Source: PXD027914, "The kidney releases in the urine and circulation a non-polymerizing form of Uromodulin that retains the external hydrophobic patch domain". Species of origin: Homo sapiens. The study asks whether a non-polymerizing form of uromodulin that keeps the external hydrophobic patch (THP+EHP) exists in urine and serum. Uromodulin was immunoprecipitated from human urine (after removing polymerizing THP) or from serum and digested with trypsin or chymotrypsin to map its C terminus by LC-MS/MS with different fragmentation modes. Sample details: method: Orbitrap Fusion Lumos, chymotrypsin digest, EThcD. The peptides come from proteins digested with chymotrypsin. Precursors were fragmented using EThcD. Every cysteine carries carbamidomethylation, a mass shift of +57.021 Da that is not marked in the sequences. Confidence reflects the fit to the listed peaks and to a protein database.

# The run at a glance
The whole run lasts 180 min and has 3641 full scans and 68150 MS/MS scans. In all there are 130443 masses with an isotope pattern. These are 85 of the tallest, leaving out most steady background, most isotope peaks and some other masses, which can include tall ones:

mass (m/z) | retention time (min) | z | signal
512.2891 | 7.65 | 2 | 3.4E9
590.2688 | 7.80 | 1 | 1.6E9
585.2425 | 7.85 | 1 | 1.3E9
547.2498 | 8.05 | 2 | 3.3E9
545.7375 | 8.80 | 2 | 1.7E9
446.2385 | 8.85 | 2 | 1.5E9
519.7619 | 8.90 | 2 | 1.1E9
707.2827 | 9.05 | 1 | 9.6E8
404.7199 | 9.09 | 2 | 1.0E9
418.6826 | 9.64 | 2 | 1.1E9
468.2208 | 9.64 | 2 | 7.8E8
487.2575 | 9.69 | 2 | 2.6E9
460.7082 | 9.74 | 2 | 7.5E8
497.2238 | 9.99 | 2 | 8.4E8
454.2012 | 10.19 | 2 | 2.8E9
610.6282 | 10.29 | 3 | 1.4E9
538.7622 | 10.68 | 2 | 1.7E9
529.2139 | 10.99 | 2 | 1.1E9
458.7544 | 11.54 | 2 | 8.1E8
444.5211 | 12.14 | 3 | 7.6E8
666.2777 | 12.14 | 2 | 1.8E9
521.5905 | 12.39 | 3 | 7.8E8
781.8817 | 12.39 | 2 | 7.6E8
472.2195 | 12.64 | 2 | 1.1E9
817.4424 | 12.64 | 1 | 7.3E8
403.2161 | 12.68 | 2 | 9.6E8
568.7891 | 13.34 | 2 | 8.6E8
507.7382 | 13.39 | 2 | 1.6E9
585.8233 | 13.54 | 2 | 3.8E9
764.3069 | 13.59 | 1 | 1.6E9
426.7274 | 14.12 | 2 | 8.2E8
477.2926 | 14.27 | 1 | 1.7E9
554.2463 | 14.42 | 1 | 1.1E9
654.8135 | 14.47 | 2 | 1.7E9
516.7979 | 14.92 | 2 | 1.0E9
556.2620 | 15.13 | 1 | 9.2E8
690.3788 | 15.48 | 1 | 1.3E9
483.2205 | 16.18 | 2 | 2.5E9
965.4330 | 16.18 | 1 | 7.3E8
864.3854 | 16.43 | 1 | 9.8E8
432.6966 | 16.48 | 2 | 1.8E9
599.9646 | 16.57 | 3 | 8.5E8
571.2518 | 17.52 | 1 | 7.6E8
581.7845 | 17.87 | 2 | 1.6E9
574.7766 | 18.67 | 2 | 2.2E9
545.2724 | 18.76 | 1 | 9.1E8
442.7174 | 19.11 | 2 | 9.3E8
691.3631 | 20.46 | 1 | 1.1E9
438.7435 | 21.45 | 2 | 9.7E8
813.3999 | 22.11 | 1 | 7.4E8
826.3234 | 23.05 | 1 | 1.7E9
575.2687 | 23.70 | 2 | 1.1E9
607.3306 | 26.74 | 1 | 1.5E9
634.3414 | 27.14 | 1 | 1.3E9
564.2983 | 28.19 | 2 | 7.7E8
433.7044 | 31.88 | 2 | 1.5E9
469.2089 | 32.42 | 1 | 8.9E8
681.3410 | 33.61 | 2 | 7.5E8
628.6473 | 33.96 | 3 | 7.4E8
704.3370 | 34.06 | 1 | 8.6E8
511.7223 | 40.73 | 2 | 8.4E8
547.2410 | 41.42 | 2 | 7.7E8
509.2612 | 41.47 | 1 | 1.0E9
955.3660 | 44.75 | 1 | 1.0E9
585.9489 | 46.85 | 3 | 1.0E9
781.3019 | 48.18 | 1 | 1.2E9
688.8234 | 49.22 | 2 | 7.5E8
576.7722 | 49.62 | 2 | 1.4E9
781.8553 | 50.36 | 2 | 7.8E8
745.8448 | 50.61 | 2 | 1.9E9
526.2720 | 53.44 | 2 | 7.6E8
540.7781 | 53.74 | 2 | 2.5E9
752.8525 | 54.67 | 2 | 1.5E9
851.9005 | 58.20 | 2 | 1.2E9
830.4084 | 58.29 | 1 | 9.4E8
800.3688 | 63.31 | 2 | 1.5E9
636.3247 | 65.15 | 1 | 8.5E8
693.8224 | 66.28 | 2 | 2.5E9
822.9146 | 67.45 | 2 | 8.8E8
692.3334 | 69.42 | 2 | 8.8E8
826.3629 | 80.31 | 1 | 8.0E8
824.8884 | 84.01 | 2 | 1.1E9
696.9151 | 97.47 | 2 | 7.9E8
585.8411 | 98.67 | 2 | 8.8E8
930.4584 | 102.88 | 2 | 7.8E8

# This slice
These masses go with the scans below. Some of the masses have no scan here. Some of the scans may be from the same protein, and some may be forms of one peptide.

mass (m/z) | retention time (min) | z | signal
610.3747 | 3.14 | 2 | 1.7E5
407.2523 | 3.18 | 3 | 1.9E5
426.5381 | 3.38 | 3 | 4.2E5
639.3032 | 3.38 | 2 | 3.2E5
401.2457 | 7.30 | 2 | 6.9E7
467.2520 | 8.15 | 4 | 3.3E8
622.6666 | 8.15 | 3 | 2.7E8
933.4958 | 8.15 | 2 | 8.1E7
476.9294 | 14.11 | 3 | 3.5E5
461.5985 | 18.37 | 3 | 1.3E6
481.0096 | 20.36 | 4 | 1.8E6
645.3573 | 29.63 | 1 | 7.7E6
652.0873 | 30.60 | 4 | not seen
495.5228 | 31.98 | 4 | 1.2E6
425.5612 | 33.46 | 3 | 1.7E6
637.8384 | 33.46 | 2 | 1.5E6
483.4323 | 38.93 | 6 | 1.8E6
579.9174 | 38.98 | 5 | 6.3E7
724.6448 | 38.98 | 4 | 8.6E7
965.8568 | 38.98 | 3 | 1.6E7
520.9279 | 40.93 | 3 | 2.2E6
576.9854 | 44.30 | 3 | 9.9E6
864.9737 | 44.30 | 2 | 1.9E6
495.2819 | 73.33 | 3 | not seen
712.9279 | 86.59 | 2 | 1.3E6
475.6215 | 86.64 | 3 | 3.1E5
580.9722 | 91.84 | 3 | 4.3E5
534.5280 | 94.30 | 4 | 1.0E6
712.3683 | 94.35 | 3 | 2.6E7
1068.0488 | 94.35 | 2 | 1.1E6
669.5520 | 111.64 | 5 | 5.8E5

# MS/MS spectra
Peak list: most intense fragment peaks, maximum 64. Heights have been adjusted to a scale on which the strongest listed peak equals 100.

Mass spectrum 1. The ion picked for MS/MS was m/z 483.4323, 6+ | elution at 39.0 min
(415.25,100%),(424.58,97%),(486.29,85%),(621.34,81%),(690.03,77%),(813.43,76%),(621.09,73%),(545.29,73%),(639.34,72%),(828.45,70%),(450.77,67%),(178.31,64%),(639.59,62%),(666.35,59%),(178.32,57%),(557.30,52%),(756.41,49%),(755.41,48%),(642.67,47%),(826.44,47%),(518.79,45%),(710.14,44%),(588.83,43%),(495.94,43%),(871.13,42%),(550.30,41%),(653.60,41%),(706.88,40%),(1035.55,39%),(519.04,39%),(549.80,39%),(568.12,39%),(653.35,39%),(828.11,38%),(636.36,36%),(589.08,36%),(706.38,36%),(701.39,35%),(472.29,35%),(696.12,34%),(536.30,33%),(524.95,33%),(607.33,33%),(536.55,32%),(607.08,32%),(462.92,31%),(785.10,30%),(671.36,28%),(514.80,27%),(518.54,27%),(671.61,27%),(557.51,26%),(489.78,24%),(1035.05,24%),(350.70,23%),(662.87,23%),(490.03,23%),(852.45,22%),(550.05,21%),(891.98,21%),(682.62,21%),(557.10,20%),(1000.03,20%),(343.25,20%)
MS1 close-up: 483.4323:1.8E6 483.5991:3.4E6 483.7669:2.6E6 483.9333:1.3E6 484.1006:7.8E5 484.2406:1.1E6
Peak assignments:
c7(2+) 415.25
c12(3+) 424.58
c9(2+) 486.29
z21(3+) 690.03
z16(2+) 813.43
c5 545.29
c8(2+) 450.77
z20(3+) 666.35
z7+H 756.41
z7 755.41
z19(3+) 642.67
z8 826.44
c14(3+) 495.94
b11(2+) M+1 550.30
z14(2+) M+1 706.88
b11(2+) 549.80
c12(2+) 636.36
z14(2+) 706.38
c6 701.39
z4 472.29
c15(3+) 524.95
c13(3+) 462.92
c10(2+) 514.80
y6(2+) 350.70
z13(2+) 662.87
z3 343.25
Peptide call: VAVEERKAAGSRDVSLAKADAAPDEKVL
Confidence in the match: 99%
From: Polymeric immunoglobulin receptor (PIGR, P01833)

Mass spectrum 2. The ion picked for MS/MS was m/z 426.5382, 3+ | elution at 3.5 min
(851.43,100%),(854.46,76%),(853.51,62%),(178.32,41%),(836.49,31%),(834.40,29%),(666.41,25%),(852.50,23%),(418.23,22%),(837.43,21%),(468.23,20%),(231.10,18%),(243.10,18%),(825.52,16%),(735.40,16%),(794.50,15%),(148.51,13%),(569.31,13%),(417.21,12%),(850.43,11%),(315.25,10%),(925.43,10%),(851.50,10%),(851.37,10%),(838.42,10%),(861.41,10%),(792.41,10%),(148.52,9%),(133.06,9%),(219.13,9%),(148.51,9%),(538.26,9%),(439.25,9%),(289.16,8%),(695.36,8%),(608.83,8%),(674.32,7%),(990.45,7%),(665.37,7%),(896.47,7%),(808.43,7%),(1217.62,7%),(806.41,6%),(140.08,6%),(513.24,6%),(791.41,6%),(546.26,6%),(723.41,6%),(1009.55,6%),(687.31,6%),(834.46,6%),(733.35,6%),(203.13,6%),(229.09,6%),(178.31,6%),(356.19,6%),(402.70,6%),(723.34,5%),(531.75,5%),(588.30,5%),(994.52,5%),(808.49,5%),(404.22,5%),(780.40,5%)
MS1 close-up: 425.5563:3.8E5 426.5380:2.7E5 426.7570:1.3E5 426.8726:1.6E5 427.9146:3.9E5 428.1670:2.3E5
Peak assignments:
c7 925.43
z7 861.41
c1 133.06
c2 289.16
c5 674.32
z8 990.45
c4 546.26
z6 733.35
c8(2+) 531.75
Peptide call: DREQQNHHTL
Confidence in the match: 90%
From: Protocadherin-17 (PCDH17, O14917)

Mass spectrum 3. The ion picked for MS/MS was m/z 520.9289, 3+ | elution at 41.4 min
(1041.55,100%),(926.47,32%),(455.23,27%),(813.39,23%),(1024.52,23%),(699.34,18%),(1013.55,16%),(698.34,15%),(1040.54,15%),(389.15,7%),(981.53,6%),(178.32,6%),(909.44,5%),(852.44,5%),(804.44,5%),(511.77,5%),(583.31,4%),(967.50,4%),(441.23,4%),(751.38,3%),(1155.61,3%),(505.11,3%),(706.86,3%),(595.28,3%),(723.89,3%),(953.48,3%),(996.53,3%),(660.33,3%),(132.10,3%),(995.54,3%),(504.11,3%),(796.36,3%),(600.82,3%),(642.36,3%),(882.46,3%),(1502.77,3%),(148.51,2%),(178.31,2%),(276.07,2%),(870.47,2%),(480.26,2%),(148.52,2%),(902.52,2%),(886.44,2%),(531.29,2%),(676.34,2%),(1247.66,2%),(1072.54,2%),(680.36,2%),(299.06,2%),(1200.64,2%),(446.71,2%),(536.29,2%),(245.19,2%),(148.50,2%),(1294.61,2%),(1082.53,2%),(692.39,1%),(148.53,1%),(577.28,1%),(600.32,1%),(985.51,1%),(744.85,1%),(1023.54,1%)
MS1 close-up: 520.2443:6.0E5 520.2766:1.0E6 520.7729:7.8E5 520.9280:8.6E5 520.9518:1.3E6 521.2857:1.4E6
Peak assignments:
z7 804.44
b10-H2O(2+) 583.31
z8 967.50
c12(2+) 706.86
c5 595.28
c10(2+) 600.82
c4 480.26
c7 886.44
z6 676.34
c9 1072.54
c10 1200.64
z11 1294.61
z9 1082.53
z5 577.28
c8 985.51
Peptide call: HLDPDYKVSKDPF
Confidence in the match: 90%
From: Acid sphingomyelinase-like phosphodiesterase 3b (SMPDL3B, Q92485)

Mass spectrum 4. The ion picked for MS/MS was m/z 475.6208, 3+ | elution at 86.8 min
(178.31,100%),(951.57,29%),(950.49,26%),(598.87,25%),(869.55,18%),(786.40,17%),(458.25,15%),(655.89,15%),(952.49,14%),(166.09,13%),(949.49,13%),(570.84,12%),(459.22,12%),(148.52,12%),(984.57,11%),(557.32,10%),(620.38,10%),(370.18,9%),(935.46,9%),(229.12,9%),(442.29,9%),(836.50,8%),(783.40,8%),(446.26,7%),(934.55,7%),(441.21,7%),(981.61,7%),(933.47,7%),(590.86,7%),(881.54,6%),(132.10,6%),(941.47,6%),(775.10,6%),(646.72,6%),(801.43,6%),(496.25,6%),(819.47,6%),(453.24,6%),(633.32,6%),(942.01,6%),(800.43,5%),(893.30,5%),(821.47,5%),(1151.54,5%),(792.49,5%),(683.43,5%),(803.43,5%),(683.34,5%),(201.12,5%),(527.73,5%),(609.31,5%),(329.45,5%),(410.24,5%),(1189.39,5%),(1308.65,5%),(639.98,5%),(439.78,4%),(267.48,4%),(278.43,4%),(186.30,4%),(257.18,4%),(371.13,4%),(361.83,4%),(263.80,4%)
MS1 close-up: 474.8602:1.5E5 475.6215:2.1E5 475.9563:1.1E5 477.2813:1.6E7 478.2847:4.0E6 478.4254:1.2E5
Peak assignments:
y11(2+) 598.87
c8 869.55
c12(2+) 655.89
c10(2+) 570.84
c9 984.57
z5 557.32
c11(2+) 620.38
b2 229.12
z4 442.29
c4 446.26
z9+H 981.61
z11(2+) 590.86
z8 881.54
y1 132.10
y6-H2O 683.43
a2 201.12
Peptide call: DISLVVPKDRVAL
Confidence in the match: 99%
From: Puromycin-sensitive aminopeptidase (NPEPPS, P55786) (or a close relative)

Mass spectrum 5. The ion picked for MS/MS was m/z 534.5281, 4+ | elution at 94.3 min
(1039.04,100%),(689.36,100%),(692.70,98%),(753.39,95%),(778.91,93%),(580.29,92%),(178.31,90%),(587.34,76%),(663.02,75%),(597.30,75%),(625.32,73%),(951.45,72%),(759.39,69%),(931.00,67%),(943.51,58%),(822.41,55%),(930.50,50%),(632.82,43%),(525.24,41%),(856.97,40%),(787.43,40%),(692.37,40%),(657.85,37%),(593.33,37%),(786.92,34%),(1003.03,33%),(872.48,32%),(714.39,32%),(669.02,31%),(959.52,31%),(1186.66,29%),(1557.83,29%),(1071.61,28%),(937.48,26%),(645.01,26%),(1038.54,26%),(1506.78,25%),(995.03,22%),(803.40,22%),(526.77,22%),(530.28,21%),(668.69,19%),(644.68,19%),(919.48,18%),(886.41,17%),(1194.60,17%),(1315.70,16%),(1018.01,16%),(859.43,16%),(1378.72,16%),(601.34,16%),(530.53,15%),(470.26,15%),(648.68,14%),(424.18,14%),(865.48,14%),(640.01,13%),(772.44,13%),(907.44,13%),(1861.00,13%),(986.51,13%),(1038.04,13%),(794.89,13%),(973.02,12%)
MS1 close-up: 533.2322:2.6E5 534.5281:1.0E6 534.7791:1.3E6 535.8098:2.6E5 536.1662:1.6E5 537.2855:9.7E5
Peak assignments:
c12(2+) 689.36
c13(2+) 753.39
z13(2+) 778.91
c5 580.29
c17(3+) 663.02
c10(2+) 597.30
c16(3+) 625.32
c8 951.45
z6 759.39
z15(2+) M+1 931.00
z8 943.51
c7 822.41
z15(2+) 930.50
c11(2+) 632.82
z14(2+) 856.97
y13(2+) M+1 787.43
z11(2+) 657.85
z10(2+) 593.33
y13(2+) 786.92
z7 872.48
z12(2+) 714.39
z17(3+) M+1 669.02
z10+H 1186.66
z13+H 1557.83
z9 1071.61
c16(2+) 937.48
y16(3+) 645.01
precursor-NH3(4+) 530.28
z17(3+) 668.69
z11+H 1315.70
c15(2+) 859.43
y10(2+) 601.34
precursor-NH3(4+) M+1 530.53
c4 424.18
z15+H 1861.00
Peptide call: DSGFREIENKAIQDPRLF
Confidence in the match: 99%
From: Polymeric immunoglobulin receptor (PIGR, P01833)

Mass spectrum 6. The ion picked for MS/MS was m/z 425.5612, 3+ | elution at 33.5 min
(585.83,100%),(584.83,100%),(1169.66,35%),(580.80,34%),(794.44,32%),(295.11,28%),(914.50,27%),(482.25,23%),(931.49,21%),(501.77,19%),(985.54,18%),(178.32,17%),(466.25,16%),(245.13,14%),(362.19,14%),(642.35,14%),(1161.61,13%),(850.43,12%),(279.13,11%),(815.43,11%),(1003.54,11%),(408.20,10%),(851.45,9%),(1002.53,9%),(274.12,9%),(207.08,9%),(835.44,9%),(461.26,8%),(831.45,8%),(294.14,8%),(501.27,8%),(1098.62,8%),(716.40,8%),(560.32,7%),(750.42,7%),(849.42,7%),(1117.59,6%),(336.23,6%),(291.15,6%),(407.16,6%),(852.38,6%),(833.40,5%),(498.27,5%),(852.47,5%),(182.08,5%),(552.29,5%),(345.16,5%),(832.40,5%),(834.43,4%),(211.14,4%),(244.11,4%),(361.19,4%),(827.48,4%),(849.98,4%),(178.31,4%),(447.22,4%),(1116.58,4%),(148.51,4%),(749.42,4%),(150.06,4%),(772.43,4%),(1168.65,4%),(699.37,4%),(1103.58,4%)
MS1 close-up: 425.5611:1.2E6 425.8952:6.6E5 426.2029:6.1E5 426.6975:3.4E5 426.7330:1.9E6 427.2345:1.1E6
Peak assignments:
c11(2+) 580.80
c7 794.44
z9 914.50
z5 482.25
c8 931.49
c9(2+) 501.77
z10 985.54
c8(2+) 466.25
c3 362.19
z8 815.43
c9 M+1 1003.54
c9 1002.53
b2 274.12
c4 461.26
y8 831.45
z11 1098.62
c5 560.32
c2 291.15
y5 498.27
c10(2+) 552.29
b3 345.16
c10 1103.58
Peptide call: CLAVVHPHATGL
Confidence in the match: 99%
From: Glutathione hydrolase 6 (GGT6, Q6P531)

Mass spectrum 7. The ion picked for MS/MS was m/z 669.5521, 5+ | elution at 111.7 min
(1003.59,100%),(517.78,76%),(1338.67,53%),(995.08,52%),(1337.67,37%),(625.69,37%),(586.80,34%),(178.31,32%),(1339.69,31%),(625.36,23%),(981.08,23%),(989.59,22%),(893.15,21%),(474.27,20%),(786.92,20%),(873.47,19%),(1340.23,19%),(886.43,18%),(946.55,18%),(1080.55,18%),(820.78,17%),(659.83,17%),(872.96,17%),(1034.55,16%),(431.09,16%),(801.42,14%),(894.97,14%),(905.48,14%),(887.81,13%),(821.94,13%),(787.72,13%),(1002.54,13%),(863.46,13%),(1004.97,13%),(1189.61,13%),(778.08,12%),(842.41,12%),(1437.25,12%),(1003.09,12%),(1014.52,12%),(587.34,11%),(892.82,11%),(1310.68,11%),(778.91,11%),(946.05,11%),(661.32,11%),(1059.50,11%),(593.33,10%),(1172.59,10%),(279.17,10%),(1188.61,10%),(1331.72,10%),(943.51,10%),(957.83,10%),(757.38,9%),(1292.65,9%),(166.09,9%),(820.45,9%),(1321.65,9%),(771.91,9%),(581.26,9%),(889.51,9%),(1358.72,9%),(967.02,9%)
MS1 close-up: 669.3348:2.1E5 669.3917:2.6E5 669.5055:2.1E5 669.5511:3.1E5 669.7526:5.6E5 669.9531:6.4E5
Against scan 5, the neutral mass is about 1208.64 Da heavier. Recurring here: that scan's y13(2+), z8, z10(2+) and z13(2+).
Peak assignments:
c5 474.27
y13(2+) 786.92
c9 886.43
c20(2+) 1080.55
z21(3+) M+1 820.78
c22(3+) 801.42
c17(2+) 894.97
c25(3+) 905.48
z17(2+) 1002.54
z22(3+) 863.46
c10 1014.52
z13(2+) 778.91
z10(2+) 593.33
y2 279.17
z8 943.51
z25(3+) 957.83
c8 757.38
y1 166.09
z21(3+) 820.45
y16(2+) 967.02
Peptide call: AKADAAPDEKVLDSGFREIENKAIQDPRLF
Confidence in the match: 90%
From: Polymeric immunoglobulin receptor (PIGR, P01833)

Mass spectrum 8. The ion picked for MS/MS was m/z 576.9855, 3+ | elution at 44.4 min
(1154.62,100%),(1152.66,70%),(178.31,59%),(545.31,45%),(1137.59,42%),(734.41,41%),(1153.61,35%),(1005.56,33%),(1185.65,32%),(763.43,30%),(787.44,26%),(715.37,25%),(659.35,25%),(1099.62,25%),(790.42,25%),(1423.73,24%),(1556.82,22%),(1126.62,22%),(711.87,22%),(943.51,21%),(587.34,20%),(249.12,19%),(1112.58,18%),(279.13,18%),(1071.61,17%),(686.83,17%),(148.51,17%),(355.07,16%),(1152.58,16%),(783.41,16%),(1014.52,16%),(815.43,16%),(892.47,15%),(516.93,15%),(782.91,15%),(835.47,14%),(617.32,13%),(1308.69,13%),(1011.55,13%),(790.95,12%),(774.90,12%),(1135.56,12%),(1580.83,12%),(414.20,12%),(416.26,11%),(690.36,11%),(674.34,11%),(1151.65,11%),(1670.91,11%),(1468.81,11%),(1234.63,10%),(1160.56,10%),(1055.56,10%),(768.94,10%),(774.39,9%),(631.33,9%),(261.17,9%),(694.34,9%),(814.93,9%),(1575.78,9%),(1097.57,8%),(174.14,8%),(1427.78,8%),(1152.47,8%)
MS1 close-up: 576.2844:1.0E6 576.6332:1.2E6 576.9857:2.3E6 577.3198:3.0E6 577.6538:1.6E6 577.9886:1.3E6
Relative to scan 5, this peptide measures about 406.15 Da lighter. The peaks in common include that scan's z8 and z9. Shifted by that mass, divided by the ion's charge: that scan's c5 to 174.14 (c1 here), c7 to 416.26 (c3 here), c8 to 545.31 (c4 here), c16(2+) to 734.41 (c12(2+) here).
Peak assignments:
c4 545.31
c12(2+) 734.41
z10 1185.65
c6 787.44
c5 659.35
c9 1099.62
z13 1556.82
z8 943.51
z9 1071.61
c13(2+) 790.95
c3 416.26
z5 631.33
c1 174.14
z12 1427.78
Peptide call: REIENKAIQDPRLF
Confidence in the match: 99%
From: Polymeric immunoglobulin receptor (PIGR, P01833)

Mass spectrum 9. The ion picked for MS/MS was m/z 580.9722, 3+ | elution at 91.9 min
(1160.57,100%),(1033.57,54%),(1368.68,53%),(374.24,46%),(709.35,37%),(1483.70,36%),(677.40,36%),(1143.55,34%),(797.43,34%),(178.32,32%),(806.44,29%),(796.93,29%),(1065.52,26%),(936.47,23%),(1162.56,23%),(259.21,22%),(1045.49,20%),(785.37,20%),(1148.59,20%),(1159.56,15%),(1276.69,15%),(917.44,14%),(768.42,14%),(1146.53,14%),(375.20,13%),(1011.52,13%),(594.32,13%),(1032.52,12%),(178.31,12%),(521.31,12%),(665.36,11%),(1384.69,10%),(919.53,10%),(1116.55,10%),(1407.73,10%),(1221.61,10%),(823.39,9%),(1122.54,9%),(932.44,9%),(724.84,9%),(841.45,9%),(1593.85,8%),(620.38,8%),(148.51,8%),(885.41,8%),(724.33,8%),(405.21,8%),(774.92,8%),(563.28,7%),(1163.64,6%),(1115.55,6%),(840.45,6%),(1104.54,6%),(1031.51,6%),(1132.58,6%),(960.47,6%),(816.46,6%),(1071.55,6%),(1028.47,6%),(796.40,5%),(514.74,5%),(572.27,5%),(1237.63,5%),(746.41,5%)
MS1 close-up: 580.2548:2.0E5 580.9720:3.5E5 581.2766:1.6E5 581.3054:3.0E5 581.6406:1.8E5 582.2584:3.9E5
Peak assignments:
c9 1033.57
z12 1368.68
c3 374.24
z6 709.35
z13 1483.70
c6 677.40
c14(2+) M+1 797.43
c7 806.44
c14(2+) 796.93
z9 1065.52
z8 936.47
c2 259.21
c10 1148.59
c11 1276.69
c13(2+) 768.42
z5 594.32
c4 521.31
y12 1384.69
c8 919.53
c12 1407.73
z11 1221.61
z7 823.39
z10 1122.54
c5 620.38
y11 1237.63
Peptide call: KIDFVGELNDKMKGF
Confidence in the match: 99%
From: Puromycin-sensitive aminopeptidase (NPEPPS, P55786) (or a close relative)

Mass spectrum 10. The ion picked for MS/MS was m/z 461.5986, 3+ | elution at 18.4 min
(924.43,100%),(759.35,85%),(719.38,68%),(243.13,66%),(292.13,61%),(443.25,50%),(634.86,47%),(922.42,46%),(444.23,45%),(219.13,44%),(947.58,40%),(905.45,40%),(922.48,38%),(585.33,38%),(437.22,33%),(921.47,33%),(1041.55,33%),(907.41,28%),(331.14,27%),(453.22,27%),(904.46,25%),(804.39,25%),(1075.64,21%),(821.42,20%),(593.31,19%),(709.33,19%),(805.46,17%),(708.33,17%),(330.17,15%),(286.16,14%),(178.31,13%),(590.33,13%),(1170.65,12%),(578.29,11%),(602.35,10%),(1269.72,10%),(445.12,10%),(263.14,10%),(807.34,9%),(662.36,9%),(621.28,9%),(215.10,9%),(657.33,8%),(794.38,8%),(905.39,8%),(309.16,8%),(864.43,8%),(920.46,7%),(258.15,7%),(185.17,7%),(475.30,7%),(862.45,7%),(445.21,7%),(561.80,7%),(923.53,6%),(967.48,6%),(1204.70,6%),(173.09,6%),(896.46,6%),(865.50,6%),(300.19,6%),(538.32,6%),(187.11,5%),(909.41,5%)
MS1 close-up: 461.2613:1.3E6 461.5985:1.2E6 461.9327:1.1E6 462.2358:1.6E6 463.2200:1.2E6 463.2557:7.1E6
Peak assignments:
c6 719.38
b2 292.13
c11(2+) 634.86
z9 947.58
c10(2+) 585.33
c3 437.22
c9 1041.55
z10 1075.64
z11(2+) 602.35
c5 662.36
c2 309.16
z11+H 1204.70
z10(2+) 538.32
Peptide call: YQQKPGQPPKVL
Confidence in the match: 99%

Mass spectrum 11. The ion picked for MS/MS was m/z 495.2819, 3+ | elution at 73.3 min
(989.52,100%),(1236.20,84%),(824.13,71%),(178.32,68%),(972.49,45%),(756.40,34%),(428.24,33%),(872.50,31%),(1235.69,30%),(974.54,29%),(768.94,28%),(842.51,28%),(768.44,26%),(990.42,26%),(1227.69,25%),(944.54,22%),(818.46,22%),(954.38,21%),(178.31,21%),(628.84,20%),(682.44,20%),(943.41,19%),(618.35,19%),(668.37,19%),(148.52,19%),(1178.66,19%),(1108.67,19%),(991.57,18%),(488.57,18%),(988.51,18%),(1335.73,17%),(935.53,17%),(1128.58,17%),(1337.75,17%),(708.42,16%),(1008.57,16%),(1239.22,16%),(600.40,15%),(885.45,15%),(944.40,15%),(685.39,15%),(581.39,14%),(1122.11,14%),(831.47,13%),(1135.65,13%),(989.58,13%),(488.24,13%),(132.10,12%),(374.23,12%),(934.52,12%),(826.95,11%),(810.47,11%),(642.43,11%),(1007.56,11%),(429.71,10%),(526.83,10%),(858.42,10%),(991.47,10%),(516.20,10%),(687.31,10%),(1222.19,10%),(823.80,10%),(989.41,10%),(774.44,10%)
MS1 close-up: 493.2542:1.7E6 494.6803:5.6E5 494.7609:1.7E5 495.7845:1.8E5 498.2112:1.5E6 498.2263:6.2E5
Peak assignments:
c7 756.40
c11(2+) 628.84
z10+H 1108.67
c10 1128.58
z5 600.40
c8 885.45
c12(2+) 685.39
y1 132.10
y9(2+) 526.83
Peptide call: SSWAPPLERSKLL
Confidence in the match: 90%
From: Sialin (SLC17A5, Q9NRA2)

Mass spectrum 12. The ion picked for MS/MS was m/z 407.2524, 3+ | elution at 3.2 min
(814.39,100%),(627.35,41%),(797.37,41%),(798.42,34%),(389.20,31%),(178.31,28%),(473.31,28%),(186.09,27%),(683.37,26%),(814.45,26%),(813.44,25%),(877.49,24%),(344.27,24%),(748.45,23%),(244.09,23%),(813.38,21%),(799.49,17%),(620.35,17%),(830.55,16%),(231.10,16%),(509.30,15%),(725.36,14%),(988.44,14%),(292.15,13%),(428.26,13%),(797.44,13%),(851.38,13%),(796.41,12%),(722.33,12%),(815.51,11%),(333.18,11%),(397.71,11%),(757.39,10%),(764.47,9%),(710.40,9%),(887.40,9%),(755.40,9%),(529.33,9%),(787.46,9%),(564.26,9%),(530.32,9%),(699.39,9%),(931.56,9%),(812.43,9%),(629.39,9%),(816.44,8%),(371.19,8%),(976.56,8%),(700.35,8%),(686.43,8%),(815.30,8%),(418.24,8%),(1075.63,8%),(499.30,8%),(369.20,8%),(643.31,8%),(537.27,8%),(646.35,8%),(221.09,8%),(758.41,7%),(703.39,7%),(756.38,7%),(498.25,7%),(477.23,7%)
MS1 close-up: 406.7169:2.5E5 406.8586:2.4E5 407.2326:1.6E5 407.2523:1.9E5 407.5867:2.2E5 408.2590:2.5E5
Peak assignments:
c4 473.31
z7 877.49
c3 344.27
z6 748.45
z5 620.35
c7 830.55
y6 764.47
z8 976.56
z9 1075.63
Peptide call: KVVEKKTKPY
Confidence in the match: 99%
From: Endoplasmic reticulum chaperone BiP (HSPA5, P11021)

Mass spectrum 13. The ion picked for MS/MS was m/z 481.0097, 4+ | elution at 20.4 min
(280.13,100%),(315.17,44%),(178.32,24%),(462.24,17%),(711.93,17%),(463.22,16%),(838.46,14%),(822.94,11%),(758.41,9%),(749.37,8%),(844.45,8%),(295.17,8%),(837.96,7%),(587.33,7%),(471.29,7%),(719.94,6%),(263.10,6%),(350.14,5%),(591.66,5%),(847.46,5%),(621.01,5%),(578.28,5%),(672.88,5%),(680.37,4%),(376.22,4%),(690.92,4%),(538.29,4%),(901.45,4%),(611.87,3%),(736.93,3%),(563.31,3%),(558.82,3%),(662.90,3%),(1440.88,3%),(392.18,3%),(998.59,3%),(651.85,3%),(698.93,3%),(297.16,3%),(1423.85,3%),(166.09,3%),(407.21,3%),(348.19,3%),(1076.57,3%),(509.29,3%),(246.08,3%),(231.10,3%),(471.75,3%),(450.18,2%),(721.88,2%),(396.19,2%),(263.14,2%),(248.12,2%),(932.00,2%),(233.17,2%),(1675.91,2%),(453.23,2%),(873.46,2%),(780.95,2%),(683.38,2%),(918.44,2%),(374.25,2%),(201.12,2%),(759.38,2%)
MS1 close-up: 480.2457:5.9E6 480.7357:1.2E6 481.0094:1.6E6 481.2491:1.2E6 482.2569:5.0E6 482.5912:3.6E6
Peak assignments:
z15(2+) M+1 838.46
c15(2+) 822.94
c14(2+) 758.41
z6 749.37
z15(2+) 837.96
c11(2+) 587.33
c16(3+) 591.66
c7 847.46
c5 578.28
z12(2+) 672.88
c13(2+) 680.37
z10(2+) 538.29
z13(2+) 736.93
z4 563.31
c10(2+) 558.82
c12(2+) 651.85
y1 166.09
z3 407.21
z10+H 1076.57
c9(2+) 509.29
b2 231.10
c4 450.18
c2 248.12
z15+H 1675.91
z8(2+) 453.23
Peptide call: TEDSKRIAVVGEGREKF
Confidence in the match: 99%
From: WD repeat-containing protein 1 (WDR1, O75083)

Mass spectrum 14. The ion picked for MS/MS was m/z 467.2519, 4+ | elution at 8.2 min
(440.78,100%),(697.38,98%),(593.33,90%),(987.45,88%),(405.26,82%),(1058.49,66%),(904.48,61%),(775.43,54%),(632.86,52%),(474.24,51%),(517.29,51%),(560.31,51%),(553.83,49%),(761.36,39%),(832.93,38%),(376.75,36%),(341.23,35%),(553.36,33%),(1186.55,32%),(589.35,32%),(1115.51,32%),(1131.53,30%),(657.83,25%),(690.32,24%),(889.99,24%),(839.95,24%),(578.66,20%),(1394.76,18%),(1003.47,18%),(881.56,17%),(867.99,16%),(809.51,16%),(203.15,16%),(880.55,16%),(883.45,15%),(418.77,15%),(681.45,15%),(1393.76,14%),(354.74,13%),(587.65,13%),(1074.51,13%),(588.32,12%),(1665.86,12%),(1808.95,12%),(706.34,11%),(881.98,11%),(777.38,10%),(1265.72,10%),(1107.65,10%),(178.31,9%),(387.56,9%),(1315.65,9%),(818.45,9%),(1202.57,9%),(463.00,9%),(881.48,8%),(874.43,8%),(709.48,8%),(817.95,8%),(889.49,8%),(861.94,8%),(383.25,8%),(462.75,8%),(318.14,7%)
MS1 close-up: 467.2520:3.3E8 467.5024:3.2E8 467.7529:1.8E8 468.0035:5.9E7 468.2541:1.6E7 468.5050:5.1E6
Peak assignments:
c9(2+) 440.78
c14(2+) 697.38
c17(3+) 593.33
z9 987.45
c8(2+) 405.26
z10 1058.49
c15(2+) 775.43
c13(2+) 632.86
z4 474.24
c15(3+) 517.29
c16(3+) 560.31
c11(2+) 553.83
z7 761.36
z16(2+) 832.93
c7(2+) 376.75
c6(2+) 341.23
c5 553.36
z12 1186.55
c12(2+) 589.35
z11 1115.51
y11 1131.53
z13(2+) 657.83
z6 690.32
c16(2+) 839.95
c14 M+1 1394.76
y9 1003.47
c9 M+1 881.56
c8 809.51
c2 203.15
c9 880.55
c6 681.45
c14 1393.76
b17(3+) 587.65
y10 1074.51
z16+H 1665.86
y6 706.34
y7 777.38
b12(3+) 387.56
z13+H 1315.65
y12 1202.57
precursor-NH3(4+) 463.00
y8 874.43
c17(2+) 889.49
precursor-H2O(4+) 462.75
z3 318.14
Peptide call: KGRPPKAGAEPASEREVS
Confidence in the match: 99%
From: Isoform LMW of Kininogen-1 (KNG1, P01042-2) (or a close relative)

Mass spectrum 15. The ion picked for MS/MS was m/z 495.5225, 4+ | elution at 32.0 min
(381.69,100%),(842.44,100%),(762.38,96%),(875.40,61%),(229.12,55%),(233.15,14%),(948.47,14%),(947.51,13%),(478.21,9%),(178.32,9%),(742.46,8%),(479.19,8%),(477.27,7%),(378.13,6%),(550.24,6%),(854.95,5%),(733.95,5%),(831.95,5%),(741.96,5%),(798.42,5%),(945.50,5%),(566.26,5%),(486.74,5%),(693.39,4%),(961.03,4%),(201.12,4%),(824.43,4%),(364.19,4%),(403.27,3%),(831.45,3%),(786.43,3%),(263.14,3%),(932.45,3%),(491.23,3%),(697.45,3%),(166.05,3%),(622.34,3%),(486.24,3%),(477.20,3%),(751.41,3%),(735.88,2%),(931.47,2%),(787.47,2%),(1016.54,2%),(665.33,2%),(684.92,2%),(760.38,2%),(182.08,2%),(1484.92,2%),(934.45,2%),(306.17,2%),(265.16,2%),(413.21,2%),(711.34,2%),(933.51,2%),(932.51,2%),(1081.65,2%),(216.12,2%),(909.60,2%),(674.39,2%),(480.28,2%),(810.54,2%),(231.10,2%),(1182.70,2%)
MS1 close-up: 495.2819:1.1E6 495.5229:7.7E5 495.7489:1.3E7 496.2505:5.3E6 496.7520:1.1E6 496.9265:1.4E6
Peak assignments:
c15(2+) 854.95
z14(2+) M+1 831.95
c12(2+) 693.39
z14(2+) 831.45
c14(2+) 786.43
c16(3+) 622.34
c9 1016.54
y5(2+) 306.17
z4 480.28
Peptide call: TLSDPETRVKIQDAHRL
Confidence in the match: 90%
From: WD repeat-containing protein 1 (WDR1, O75083)

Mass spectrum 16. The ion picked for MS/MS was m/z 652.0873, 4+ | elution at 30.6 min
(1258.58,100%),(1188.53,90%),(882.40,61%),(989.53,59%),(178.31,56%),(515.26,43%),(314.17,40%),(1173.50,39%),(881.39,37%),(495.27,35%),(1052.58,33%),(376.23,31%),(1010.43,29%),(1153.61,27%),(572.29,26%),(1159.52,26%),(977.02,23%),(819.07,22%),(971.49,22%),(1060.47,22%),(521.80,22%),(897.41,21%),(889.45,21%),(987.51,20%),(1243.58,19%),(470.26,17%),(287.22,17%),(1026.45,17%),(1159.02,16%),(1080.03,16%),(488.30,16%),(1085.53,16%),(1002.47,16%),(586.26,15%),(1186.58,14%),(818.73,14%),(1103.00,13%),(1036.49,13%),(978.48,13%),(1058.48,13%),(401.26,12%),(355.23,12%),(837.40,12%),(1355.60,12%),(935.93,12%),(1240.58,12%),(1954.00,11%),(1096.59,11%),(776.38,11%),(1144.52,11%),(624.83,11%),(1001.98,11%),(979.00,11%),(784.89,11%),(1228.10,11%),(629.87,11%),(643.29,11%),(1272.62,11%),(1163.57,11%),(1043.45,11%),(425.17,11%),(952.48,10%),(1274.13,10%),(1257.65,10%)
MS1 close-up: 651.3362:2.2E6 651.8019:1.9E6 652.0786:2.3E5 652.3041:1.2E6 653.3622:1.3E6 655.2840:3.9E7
Peak assignments: no assignments
Peptide call: none found

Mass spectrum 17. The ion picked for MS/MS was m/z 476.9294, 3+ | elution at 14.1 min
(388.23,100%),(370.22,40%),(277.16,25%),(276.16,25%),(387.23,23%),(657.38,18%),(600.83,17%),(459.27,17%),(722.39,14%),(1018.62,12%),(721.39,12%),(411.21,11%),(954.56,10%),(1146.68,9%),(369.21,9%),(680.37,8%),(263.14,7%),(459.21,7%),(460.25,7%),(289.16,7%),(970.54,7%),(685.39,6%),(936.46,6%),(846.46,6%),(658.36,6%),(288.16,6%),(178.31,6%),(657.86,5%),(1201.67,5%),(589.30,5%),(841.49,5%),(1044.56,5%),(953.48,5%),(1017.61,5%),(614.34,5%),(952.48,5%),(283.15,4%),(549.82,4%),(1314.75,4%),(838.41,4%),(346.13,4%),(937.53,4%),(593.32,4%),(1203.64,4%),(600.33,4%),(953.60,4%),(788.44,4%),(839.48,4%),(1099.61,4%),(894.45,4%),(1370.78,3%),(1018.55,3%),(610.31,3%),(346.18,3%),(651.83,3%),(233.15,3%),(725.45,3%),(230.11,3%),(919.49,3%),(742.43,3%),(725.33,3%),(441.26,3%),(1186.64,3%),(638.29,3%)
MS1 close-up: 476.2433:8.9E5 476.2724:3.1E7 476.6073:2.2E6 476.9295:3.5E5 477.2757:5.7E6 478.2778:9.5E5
Peak assignments:
c5 460.25
z9 970.54
c13(2+) M+1 658.36
c13(2+) 657.86
c6 589.30
z8 841.49
c11(2+) 549.82
z12(2+) 593.32
z11+H 1099.61
z7 742.43
z12+H 1186.64
Peptide call: VQSGAEVKKPGESL
Confidence in the match: 90%
From: Immunoglobulin heavy variable 5-10-1 (IGHV5-10-1, A0A0J9YXX1) (or a close relative)

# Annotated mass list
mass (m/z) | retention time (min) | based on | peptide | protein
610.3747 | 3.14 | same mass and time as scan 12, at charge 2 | KVVEKKTKPY | HSPA5
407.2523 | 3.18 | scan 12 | KVVEKKTKPY | HSPA5
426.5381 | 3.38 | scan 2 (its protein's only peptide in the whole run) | DREQQNHHTL | PCDH17 (rests on one peptide)
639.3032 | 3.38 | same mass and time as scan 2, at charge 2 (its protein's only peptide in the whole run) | DREQQNHHTL | PCDH17 (rests on one peptide)
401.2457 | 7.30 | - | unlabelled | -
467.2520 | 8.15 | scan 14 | KGRPPKAGAEPASEREVS | KNG1 (or a close relative)
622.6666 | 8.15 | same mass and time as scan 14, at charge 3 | KGRPPKAGAEPASEREVS | KNG1 (or a close relative)
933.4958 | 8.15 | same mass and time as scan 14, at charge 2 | KGRPPKAGAEPASEREVS | KNG1 (or a close relative)
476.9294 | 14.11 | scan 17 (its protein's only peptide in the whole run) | VQSGAEVKKPGESL | IGHV5-10-1 (or a close relative) (rests on one peptide)
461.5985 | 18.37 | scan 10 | YQQKPGQPPKVL | -
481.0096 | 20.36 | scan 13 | TEDSKRIAVVGEGREKF | WDR1
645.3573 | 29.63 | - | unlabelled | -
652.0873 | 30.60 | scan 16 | unlabelled | -
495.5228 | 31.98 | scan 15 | TLSDPETRVKIQDAHRL | WDR1
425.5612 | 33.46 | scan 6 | CLAVVHPHATGL | GGT6
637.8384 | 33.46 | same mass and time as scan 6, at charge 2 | CLAVVHPHATGL | GGT6
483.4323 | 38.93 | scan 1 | VAVEERKAAGSRDVSLAKADAAPDEKVL | PIGR
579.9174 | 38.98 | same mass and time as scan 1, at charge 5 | VAVEERKAAGSRDVSLAKADAAPDEKVL | PIGR
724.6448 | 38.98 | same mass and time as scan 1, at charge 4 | VAVEERKAAGSRDVSLAKADAAPDEKVL | PIGR
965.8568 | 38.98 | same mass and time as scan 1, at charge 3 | VAVEERKAAGSRDVSLAKADAAPDEKVL | PIGR
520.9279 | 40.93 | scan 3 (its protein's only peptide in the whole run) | HLDPDYKVSKDPF | SMPDL3B (rests on one peptide)
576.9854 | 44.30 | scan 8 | REIENKAIQDPRLF | PIGR
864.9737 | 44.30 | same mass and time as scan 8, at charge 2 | REIENKAIQDPRLF | PIGR
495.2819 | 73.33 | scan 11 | SSWAPPLERSKLL | SLC17A5
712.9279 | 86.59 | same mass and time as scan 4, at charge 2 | DISLVVPKDRVAL | NPEPPS (or a close relative)
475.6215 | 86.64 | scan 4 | DISLVVPKDRVAL | NPEPPS (or a close relative)
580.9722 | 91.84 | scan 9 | KIDFVGELNDKMKGF | NPEPPS (or a close relative)
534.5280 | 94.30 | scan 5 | DSGFREIENKAIQDPRLF | PIGR
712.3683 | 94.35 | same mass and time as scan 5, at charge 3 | DSGFREIENKAIQDPRLF | PIGR
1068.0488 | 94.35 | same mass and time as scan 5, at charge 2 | DSGFREIENKAIQDPRLF | PIGR
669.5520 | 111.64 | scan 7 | AKADAAPDEKVLDSGFREIENKAIQDPRLF | PIGR

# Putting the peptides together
- Scans 1, 5, 7 and 8: 4 peptides of Polymeric immunoglobulin receptor (PIGR, P01833). These scans cover residues 560-605 of its 764 residues.
- Scans 4 and 9: 2 peptides of Puromycin-sensitive aminopeptidase (NPEPPS, P55786). These scans cover residues 145-159 and 201-213 of its 919 residues. Each could also come from a close relative.
- Scans 13 and 15: 2 peptides of WD repeat-containing protein 1 (WDR1, O75083). These scans cover residues 111-127 and 560-576 of its 606 residues.